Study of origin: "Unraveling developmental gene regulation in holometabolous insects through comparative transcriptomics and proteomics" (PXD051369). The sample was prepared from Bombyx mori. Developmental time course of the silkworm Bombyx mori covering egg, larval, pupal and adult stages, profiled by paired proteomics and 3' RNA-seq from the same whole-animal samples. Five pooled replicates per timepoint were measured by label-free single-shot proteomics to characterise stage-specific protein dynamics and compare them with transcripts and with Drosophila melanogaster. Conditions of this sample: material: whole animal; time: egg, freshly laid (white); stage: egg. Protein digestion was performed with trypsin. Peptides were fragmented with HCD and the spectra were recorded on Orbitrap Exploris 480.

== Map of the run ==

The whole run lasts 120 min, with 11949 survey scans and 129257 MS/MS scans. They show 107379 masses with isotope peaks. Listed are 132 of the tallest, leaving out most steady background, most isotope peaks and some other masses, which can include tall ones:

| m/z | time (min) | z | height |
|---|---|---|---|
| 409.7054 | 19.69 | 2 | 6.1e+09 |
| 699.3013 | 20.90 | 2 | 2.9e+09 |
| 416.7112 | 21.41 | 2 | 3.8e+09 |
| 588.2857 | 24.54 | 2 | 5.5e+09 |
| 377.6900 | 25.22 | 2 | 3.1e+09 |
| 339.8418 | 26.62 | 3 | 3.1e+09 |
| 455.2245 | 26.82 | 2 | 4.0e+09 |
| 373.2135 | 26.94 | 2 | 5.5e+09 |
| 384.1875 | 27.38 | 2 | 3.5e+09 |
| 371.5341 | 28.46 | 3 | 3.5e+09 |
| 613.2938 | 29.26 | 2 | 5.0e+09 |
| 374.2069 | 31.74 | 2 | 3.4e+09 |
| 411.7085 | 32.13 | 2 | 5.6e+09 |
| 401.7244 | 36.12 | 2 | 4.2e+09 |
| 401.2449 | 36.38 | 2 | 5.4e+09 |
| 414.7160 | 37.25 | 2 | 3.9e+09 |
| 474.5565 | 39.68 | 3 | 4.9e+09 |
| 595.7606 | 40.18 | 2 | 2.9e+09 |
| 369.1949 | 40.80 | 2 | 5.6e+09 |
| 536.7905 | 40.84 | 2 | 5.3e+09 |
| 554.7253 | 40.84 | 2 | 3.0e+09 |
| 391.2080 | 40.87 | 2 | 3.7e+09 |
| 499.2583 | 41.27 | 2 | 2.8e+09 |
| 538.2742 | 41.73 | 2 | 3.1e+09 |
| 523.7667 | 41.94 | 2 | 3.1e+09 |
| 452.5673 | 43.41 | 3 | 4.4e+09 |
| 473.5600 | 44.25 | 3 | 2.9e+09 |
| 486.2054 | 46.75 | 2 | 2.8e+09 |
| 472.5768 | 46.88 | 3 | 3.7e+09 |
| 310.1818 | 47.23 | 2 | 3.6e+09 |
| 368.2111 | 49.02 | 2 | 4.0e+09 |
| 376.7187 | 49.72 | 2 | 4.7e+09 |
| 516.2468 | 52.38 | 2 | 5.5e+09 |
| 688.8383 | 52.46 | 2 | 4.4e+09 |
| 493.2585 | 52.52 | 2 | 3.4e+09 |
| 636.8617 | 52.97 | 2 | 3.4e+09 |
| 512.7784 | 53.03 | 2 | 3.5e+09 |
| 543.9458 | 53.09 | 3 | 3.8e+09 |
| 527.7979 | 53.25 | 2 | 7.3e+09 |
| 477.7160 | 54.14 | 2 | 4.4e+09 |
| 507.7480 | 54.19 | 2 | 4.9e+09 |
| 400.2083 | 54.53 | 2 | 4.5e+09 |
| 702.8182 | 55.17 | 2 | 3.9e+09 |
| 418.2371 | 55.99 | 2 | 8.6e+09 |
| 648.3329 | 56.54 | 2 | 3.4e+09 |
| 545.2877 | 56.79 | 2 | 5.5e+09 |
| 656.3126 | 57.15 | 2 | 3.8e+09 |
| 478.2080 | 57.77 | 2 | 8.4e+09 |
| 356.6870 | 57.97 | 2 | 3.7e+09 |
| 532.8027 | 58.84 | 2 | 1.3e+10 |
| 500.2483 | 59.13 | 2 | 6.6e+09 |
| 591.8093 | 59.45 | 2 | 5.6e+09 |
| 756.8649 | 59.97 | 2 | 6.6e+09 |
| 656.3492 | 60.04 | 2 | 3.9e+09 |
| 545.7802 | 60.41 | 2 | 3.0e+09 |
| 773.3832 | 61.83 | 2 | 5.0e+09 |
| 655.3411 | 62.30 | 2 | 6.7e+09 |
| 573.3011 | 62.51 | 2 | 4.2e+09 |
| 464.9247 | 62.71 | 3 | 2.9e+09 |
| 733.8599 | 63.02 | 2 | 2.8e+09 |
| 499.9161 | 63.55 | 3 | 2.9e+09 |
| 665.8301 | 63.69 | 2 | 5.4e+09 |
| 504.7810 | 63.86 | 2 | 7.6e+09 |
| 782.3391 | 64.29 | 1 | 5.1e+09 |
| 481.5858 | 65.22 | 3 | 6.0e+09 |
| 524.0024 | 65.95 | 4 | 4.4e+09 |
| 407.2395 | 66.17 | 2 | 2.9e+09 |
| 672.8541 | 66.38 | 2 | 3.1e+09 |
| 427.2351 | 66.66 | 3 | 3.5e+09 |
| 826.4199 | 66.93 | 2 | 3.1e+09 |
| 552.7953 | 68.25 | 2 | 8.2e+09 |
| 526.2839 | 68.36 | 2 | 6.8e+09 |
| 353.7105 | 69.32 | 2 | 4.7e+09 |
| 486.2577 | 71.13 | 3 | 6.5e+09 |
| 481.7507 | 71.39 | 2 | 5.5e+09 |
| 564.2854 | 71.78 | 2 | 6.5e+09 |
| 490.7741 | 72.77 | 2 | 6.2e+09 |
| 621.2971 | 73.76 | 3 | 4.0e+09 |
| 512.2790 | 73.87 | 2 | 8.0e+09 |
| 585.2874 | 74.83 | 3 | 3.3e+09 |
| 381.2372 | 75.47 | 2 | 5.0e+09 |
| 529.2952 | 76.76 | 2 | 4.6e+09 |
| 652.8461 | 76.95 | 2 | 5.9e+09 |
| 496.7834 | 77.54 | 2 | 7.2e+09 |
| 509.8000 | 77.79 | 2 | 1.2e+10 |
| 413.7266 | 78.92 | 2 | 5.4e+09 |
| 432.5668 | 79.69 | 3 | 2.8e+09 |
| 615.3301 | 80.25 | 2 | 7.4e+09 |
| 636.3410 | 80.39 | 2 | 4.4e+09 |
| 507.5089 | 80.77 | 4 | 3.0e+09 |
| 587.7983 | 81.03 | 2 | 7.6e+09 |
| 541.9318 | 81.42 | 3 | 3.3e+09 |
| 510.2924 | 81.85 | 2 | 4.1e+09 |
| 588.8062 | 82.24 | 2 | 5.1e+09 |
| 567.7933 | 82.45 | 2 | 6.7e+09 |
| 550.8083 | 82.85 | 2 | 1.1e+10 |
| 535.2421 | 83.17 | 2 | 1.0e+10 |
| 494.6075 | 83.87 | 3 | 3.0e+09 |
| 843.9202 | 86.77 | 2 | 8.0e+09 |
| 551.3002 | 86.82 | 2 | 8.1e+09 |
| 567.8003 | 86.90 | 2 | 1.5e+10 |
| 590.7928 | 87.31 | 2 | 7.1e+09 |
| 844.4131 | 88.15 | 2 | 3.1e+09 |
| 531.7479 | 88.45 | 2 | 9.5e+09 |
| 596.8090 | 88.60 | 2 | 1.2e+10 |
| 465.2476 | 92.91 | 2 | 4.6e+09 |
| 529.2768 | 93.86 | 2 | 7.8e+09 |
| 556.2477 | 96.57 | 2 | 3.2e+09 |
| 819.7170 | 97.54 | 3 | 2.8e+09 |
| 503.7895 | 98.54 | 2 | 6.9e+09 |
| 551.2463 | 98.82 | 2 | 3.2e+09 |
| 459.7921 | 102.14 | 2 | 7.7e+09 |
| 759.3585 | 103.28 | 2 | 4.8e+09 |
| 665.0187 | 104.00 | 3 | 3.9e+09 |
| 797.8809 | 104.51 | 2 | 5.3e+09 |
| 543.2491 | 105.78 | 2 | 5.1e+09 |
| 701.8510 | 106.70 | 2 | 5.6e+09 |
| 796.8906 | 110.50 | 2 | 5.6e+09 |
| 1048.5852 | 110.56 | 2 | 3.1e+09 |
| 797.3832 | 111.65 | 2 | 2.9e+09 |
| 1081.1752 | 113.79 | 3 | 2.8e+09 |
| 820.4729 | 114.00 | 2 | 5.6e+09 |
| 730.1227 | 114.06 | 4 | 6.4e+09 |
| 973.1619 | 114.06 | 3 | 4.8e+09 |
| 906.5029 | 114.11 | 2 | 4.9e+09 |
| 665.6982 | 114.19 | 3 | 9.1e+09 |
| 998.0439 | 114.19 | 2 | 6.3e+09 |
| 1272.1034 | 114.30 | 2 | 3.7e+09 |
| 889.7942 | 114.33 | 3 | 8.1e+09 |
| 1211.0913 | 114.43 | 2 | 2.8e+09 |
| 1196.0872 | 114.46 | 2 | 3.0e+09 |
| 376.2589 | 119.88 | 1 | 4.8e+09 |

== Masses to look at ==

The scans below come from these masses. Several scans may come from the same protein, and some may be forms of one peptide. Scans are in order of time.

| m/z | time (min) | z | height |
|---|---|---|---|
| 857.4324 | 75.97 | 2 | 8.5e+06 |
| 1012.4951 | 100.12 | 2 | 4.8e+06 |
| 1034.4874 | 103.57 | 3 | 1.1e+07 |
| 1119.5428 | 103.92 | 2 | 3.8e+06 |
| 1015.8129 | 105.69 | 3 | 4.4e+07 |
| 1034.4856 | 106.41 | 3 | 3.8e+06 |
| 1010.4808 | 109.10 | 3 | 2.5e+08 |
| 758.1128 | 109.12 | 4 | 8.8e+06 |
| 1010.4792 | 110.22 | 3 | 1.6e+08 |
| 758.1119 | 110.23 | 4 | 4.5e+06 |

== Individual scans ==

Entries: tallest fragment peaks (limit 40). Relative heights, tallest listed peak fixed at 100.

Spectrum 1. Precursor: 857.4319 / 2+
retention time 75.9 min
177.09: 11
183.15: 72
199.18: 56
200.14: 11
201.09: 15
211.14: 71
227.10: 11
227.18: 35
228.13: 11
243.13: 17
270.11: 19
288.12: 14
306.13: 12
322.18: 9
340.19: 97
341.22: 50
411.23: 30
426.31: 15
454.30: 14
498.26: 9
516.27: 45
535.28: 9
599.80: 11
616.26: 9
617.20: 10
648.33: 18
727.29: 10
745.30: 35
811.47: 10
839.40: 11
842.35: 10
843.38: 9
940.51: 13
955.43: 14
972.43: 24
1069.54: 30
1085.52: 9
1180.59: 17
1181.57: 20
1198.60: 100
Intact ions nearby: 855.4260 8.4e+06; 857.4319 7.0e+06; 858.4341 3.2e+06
Peptide matches:
#1 LLNIKNDEEEPLEAS (very strong, 99%)
Fragment assignments: 177.09 is y2, 306.13 is y3, 516.27 is y5, 227.18 is b2, 341.22 is b3, 454.30 is b4, 811.47 is b7, 940.51 is b8, 1069.54 is b9, 535.28 is b9^2, 1198.60 is b10, 599.80 is b10^2, 648.33 is b11^2, 288.12 is y3-18, 498.26 is y5-18, 1180.59 is b10-18, 1181.57 is b10-17, 199.18 is a2, 426.31 is a4, 183.15 is int(PL-28), 200.14 is int(LN-28), 201.09 is int(EA), 211.14 is int(PL), 227.10 is int(EP), 228.13 is int(LN), 243.13 is int(LE), 322.18 is int(EPL-18), 340.19 is int(EPL), 411.23 is int(PLEA)

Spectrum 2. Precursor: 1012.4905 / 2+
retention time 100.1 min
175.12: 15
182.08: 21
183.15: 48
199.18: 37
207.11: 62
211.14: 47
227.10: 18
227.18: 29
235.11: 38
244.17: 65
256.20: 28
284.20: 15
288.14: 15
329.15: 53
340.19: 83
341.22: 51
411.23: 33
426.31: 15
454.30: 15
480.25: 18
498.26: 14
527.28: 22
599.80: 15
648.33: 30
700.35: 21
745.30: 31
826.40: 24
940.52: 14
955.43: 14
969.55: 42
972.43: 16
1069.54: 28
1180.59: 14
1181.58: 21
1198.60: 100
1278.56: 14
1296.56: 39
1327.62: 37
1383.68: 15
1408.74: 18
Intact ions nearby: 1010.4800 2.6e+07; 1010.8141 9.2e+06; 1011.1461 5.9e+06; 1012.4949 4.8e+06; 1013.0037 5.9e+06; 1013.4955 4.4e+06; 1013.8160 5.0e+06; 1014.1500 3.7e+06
Compared with scan 1, this peptide measures about 310.12 Da heavier. The peaks in common include scan 1's b2, b3, b4, b8, b9, b10, b10^2 and b11^2. Moved by the same mass: scan 1's y5 to 826.40 (y7 here).
Peptide matches:
#1 LLNIKNDEEEPLEASFY (strong, 90%)
Fragment assignments: 182.08 is y1, 329.15 is y2, 826.40 is y7, 955.43 is y8, 227.18 is b2, 341.22 is b3, 454.30 is b4, 940.52 is b8, 1069.54 is b9, 1198.60 is b10, 599.80 is b10^2, 648.33 is b11^2, 1408.74 is b12, 1180.59 is b10-18, 1181.58 is b10-17, 199.18 is a2, 426.31 is a4, 340.19 is int(EPL), 411.23 is int(PLEA), 498.26 is int(PLEAS)

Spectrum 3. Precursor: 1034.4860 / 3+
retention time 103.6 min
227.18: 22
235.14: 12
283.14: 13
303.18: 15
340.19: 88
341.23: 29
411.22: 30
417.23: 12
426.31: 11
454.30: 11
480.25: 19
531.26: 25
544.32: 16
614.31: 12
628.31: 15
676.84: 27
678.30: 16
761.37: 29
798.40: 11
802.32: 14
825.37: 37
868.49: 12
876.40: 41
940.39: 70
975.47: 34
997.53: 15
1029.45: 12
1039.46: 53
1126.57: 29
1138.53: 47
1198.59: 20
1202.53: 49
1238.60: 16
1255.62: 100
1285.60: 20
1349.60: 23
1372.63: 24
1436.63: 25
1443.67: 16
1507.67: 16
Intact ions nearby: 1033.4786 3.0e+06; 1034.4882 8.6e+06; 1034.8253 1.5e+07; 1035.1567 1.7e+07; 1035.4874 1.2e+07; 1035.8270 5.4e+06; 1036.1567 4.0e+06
Peptide matches:
#1 LLNIK[Carbamidomethyl]NDEEEPLEASFYVDFM[Oxidation]NNQR (moderate, 65%)
#2 LLNIKND[Carbamidomethyl]EEEPLEASFYVDFM[Oxidation]NNQR (very weak, 5%)
Same sequence; the site is what is uncertain.
Fragment assignments for the leading candidate: 303.18 is y2, 531.26 is y4, 678.30 is y5, 825.37 is y6, 940.39 is y7, 1039.46 is y8, 1202.53 is y9, 1349.60 is y10, 1436.63 is y11, 1507.67 is y12, 227.18 is b2, 454.30 is b4, 868.49 is b7, 997.53 is b8, 1126.57 is b9, 1255.62 is b10, 628.31 is b10^2, 676.84 is b11^2, 614.31 is y5-64, 761.37 is y6-64, 876.40 is y7-64, 975.47 is y8-64, 1138.53 is y9-64, 1285.60 is y10-64, 1372.63 is y11-64, 1443.67 is y12-64, 1238.60 is b10-17, 426.31 is a4, 340.19 is int(EPL), 411.22 is int(PLEA)

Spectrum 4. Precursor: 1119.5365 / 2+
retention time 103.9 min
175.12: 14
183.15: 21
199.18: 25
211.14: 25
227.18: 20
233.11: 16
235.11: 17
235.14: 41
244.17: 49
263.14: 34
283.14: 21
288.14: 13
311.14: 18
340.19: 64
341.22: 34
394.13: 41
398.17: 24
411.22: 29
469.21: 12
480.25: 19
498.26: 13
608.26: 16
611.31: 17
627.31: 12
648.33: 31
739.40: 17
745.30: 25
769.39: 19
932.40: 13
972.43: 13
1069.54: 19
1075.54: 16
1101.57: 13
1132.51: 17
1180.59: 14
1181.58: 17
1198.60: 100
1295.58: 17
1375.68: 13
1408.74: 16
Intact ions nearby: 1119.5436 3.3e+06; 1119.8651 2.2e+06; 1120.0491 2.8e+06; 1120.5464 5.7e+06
Against scan 2, this peptide measures about 214.09 Da heavier. Shared peaks include scan 2's b2, b3, b9, b10, b11^2 and b12.
Peptide matches:
#1 LLNIKNDEEEPLEASFYVD (strong, 85%)
Fragment assignments: 233.11 is y2, 227.18 is b2, 341.22 is b3, 1069.54 is b9, 1198.60 is b10, 648.33 is b11^2, 1408.74 is b12, 769.39 is b13^2, 1180.59 is b10-18, 1181.58 is b10-17, 199.18 is a2, 340.19 is int(EPL), 398.17 is int(SFY), 411.22 is int(PLEA), 469.21 is int(ASFY), 498.26 is int(PLEAS)

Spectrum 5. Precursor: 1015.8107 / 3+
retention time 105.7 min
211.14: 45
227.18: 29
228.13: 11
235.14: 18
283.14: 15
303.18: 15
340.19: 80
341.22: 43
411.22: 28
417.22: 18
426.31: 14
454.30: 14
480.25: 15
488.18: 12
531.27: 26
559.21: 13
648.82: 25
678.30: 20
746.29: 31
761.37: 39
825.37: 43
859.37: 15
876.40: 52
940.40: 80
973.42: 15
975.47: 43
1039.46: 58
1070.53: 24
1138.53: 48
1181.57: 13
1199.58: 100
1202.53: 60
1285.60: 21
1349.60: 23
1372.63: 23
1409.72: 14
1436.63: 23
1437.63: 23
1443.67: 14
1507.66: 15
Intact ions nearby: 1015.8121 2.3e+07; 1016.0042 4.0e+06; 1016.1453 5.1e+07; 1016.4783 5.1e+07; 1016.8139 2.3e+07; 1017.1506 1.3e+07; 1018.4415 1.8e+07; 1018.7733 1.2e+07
Peptide matches:
#1 LLNIKN[Deamidated]DEEEPLEASFYVDFM[Oxidation]NNQR (strong, 90%)
Fragment assignments: 303.18 is y2, 417.22 is y3, 531.27 is y4, 678.30 is y5, 825.37 is y6, 940.40 is y7, 1039.46 is y8, 1202.53 is y9, 1349.60 is y10, 1436.63 is y11, 1507.66 is y12, 227.18 is b2, 454.30 is b4, 1199.58 is b10, 648.82 is b11^2, 1409.72 is b12, 876.40 is y7-64, 975.47 is y8-64, 1138.53 is y9-64, 1285.60 is y10-64, 1372.63 is y11-64, 1443.67 is y12-64, 1181.57 is b10-18, 761.37 is b13-17^2, 426.31 is a4, 211.14 is int(PL), 228.13 is int(LN), 340.19 is int(EPL), 411.22 is int(PLEA), 1437.63 is y11 13C

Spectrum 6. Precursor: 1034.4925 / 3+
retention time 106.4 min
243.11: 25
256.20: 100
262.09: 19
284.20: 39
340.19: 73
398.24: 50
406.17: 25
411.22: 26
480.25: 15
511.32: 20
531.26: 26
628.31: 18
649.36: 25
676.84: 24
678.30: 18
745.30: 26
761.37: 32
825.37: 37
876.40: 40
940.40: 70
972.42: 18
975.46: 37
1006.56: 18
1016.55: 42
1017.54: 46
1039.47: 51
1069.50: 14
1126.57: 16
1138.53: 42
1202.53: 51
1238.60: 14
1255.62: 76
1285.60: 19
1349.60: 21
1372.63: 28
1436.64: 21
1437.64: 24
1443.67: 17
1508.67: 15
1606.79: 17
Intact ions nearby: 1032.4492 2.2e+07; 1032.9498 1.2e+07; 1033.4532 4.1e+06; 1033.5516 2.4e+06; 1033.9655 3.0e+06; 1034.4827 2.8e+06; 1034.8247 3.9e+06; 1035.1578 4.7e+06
Compared with scan 5, the neutral mass is about 56.05 Da heavier. The peaks in common include that scan's y4, y5, y6, y7, y8, y9, y10 and y11. Moved by the same mass, divided by the ion's charge: scan 5's b10 to 1255.62, b11^2 to 676.84.
Peptide matches:
#1 [Carbamidomethyl]-LLNIKNDEEEPLEASFYVDFM[Oxidation]NNQR (moderate, 70%)
Fragment assignments: 531.26 is y4, 678.30 is y5, 825.37 is y6, 940.40 is y7, 1039.47 is y8, 1202.53 is y9, 1349.60 is y10, 1436.64 is y11, 284.20 is b2, 398.24 is b3, 511.32 is b4, 1126.57 is b9, 1255.62 is b10, 628.31 is b10^2, 676.84 is b11^2, 761.37 is y6-64, 876.40 is y7-64, 975.46 is y8-64, 1138.53 is y9-64, 1285.60 is y10-64, 1372.63 is y11-64, 1443.67 is y12-64, 1238.60 is b10-17, 256.20 is a2, 243.11 is int(NQ), 262.09 is int(M[Oxidation]N), 340.19 is int(EPL), 411.22 is int(PLEA), 1437.64 is y11 13C

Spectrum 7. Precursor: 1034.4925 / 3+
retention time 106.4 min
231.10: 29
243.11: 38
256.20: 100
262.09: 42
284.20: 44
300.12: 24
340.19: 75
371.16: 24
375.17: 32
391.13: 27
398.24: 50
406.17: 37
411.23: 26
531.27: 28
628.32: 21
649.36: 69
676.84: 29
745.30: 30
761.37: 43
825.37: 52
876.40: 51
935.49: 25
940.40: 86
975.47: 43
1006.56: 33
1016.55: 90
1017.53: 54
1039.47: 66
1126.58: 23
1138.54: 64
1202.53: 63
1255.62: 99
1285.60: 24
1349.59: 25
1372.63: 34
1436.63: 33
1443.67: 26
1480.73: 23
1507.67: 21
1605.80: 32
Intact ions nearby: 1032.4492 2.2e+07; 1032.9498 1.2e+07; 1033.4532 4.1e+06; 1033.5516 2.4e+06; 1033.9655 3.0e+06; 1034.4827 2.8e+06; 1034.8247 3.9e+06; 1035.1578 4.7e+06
Compared with scan 5, this peptide measures about 56.05 Da heavier. The peaks in common include that scan's y4, y6, y7, y8, y9, y10, y11 and y12. Moved by the same mass, divided by the ion's charge: that scan's b10 to 1255.62, b11^2 to 676.84.
Peptide matches:
#1 [Carbamidomethyl]-LLNIKNDEEEPLEASFYVDFM[Oxidation]NNQR (moderate, 65%)
Fragment assignments: 531.27 is y4, 825.37 is y6, 940.40 is y7, 1039.47 is y8, 1202.53 is y9, 1349.59 is y10, 1436.63 is y11, 1507.67 is y12, 284.20 is b2, 398.24 is b3, 1126.58 is b9, 1255.62 is b10, 628.32 is b10^2, 676.84 is b11^2, 761.37 is y6-64, 876.40 is y7-64, 975.47 is y8-64, 1138.54 is y9-64, 1285.60 is y10-64, 1372.63 is y11-64, 1443.67 is y12-64, 256.20 is a2, 243.11 is int(NQ), 262.09 is int(M[Oxidation]N), 340.19 is int(EPL), 411.23 is int(PLEA)

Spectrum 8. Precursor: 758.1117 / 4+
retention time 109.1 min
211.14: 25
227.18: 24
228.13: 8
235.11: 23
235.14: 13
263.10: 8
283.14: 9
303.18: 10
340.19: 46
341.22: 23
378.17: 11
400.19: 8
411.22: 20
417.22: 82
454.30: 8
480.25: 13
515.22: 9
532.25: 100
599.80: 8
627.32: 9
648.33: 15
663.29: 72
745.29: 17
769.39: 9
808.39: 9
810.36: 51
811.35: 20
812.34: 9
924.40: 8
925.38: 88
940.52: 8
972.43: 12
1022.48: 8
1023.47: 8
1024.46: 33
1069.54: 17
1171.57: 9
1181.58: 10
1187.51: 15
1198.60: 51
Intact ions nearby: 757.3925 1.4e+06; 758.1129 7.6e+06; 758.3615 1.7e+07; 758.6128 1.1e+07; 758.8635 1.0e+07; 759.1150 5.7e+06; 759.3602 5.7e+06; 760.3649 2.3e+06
Against scan 5, the neutral mass is about 15.99 Da lighter. The peaks in common include scan 5's b2, b4, y2 and y3.
Peptide matches:
#1 LLNIKNDEEEPLEASFYVDFMN[Deamidated]NQR (very strong, 98%)
Fragment assignments: 303.18 is y2, 417.22 is y3, 532.25 is y4, 663.29 is y5, 810.36 is y6, 925.38 is y7, 1024.46 is y8, 1187.51 is y9, 811.35 is y13^2, 227.18 is b2, 341.22 is b3, 454.30 is b4, 940.52 is b8, 1069.54 is b9, 1198.60 is b10, 599.80 is b10^2, 648.33 is b11^2, 769.39 is b13^2, 400.19 is y3-17, 515.22 is y4-17, 972.43 is y16-17^2, 1181.58 is b10-17, 211.14 is int(PL), 228.13 is int(LN), 235.11 is int(SF), 263.10 is int(DF), 340.19 is int(EPL), 378.17 is int(YVD), 411.22 is int(PLEA)

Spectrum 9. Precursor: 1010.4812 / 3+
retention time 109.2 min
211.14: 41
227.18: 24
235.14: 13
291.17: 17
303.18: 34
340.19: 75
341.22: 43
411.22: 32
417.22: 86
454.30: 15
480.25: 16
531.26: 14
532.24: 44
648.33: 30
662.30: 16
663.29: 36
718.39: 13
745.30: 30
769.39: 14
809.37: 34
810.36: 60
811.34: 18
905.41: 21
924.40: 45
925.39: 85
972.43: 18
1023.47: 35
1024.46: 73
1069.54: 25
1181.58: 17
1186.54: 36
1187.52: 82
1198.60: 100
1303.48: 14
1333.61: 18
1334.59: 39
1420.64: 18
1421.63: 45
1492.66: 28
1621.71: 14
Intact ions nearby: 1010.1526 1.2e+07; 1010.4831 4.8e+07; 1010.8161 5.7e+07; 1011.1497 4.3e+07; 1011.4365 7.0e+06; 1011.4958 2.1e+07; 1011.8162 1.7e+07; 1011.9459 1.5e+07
The same neutral mass as scan 8, in a different charge state and at about the same time. Recurring here: that scan's b13^2, y2, y3, y5, y6, y7, y8 and y9.
Peptide matches:
#1 LLNIKNDEEEPLEASFYVDFMN[Deamidated]NQR (moderate, 70%)
#2 LLNIKNDEEEPLEASFYVDFMNN[Deamidated]QR (very weak, 10%)
Same sequence; the site is what is uncertain.
Fragment assignments for the leading candidate: 303.18 is y2, 417.22 is y3, 663.29 is y5, 810.36 is y6, 925.39 is y7, 1024.46 is y8, 1187.52 is y9, 1334.59 is y10, 1421.63 is y11, 1492.66 is y12, 1621.71 is y13, 227.18 is b2, 341.22 is b3, 454.30 is b4, 1069.54 is b9, 1198.60 is b10, 648.33 is b11^2, 769.39 is b13^2, 972.43 is y16-17^2, 1181.58 is b10-17, 211.14 is int(PL), 340.19 is int(EPL), 411.22 is int(PLEA)

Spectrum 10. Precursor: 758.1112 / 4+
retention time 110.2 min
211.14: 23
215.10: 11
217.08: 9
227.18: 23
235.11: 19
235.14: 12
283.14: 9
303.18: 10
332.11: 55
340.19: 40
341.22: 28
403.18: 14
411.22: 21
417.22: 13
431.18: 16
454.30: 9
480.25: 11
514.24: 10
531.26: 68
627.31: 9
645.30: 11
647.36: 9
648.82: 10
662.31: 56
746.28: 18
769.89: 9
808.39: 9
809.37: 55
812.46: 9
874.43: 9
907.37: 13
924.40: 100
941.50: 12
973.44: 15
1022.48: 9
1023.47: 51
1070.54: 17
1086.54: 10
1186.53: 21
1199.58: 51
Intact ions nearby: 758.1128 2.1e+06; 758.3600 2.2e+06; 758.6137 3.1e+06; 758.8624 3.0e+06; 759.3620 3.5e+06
The same precursor as scan 8. A modification may sit on another residue here, which would move the fragments between the two sites. Shared peaks include scan 8's b2, b3, b4, y2 and y3.
Peptide matches:
#1 LLNIKN[Deamidated]DEEEPLEASFYVDFMNNQR (strong, 90%)
#2 LLN[Deamidated]IKNDEEEPLEASFYVDFMNNQR (very weak, 5%)
Same sequence; the site is what is uncertain.
Fragment assignments for the leading candidate: 303.18 is y2, 417.22 is y3, 531.26 is y4, 662.31 is y5, 809.37 is y6, 924.40 is y7, 1023.47 is y8, 1186.53 is y9, 227.18 is b2, 341.22 is b3, 454.30 is b4, 812.46 is b7, 941.50 is b8, 1070.54 is b9, 1199.58 is b10, 648.82 is b11^2, 769.89 is b13^2, 514.24 is y4-17, 907.37 is y7-17, 211.14 is int(PL), 215.10 is int(VD), 235.11 is int(SF), 340.19 is int(EPL), 411.22 is int(PLEA)

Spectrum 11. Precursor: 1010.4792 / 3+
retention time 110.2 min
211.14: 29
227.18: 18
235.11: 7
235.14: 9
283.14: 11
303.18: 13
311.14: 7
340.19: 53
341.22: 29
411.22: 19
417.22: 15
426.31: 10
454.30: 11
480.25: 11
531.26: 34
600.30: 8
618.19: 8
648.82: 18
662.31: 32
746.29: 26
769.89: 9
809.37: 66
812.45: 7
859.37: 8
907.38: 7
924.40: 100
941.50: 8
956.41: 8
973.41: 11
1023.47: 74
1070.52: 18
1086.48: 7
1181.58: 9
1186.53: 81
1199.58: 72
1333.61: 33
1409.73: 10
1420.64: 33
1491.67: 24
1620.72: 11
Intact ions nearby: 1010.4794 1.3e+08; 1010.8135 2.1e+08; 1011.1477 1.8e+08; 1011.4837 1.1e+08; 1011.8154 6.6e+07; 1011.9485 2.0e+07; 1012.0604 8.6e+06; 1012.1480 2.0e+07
The same neutral mass as scan 10, in a different charge state and at about the same time. Recurring here: that scan's y2, y3, y4, y5, y6, y7, y8 and y9.
Peptide matches:
#1 LLNIKN[Deamidated]DEEEPLEASFYVDFMNNQR (strong, 95%)
Fragment assignments: 303.18 is y2, 417.22 is y3, 531.26 is y4, 662.31 is y5, 809.37 is y6, 924.40 is y7, 1023.47 is y8, 1186.53 is y9, 1333.61 is y10, 1420.64 is y11, 1491.67 is y12, 1620.72 is y13, 227.18 is b2, 341.22 is b3, 454.30 is b4, 812.45 is b7, 941.50 is b8, 1199.58 is b10, 600.30 is b10^2, 648.82 is b11^2, 1409.73 is b12, 769.89 is b13^2, 907.38 is y7-17, 1181.58 is b10-18, 426.31 is a4, 211.14 is int(PL), 283.14 is int(FY-28), 311.14 is int(FY), 340.19 is int(EPL), 411.22 is int(PLEA)

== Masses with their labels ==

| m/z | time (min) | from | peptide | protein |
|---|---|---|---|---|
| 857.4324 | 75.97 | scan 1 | LLNIKNDEEEPLEAS | VG |
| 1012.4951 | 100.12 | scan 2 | LLNIKNDEEEPLEASFY | VG |
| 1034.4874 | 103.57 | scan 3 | LLNIK[Carbamidomethyl]NDEEEPLEASFYVDFM[Oxidation]NNQR (uncertain) | VG, if the peptide is right |
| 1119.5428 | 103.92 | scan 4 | LLNIKNDEEEPLEASFYVD | VG |
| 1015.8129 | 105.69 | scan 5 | LLNIKN[Deamidated]DEEEPLEASFYVDFM[Oxidation]NNQR | VG |
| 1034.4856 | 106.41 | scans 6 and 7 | [Carbamidomethyl]-LLNIKNDEEEPLEASFYVDFM[Oxidation]NNQR (uncertain) | VG, if the peptide is right |
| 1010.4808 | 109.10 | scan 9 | LLNIKNDEEEPLEASFYVDFMN[Deamidated]NQR (site uncertain) | VG |
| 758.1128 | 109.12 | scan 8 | LLNIKNDEEEPLEASFYVDFMN[Deamidated]NQR | VG |
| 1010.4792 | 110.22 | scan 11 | LLNIKN[Deamidated]DEEEPLEASFYVDFMNNQR | VG |
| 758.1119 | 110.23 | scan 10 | LLNIKN[Deamidated]DEEEPLEASFYVDFMNNQR (site uncertain) | VG |

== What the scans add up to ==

- Scans 1, 2, 4, 5, 8, 9, 10 and 11: 4 peptides of Vitellogenin (VG, Q27309). These scans cover residues 867-891 of its 1782 residues. Scans 3, 6 and 7 may belong here too.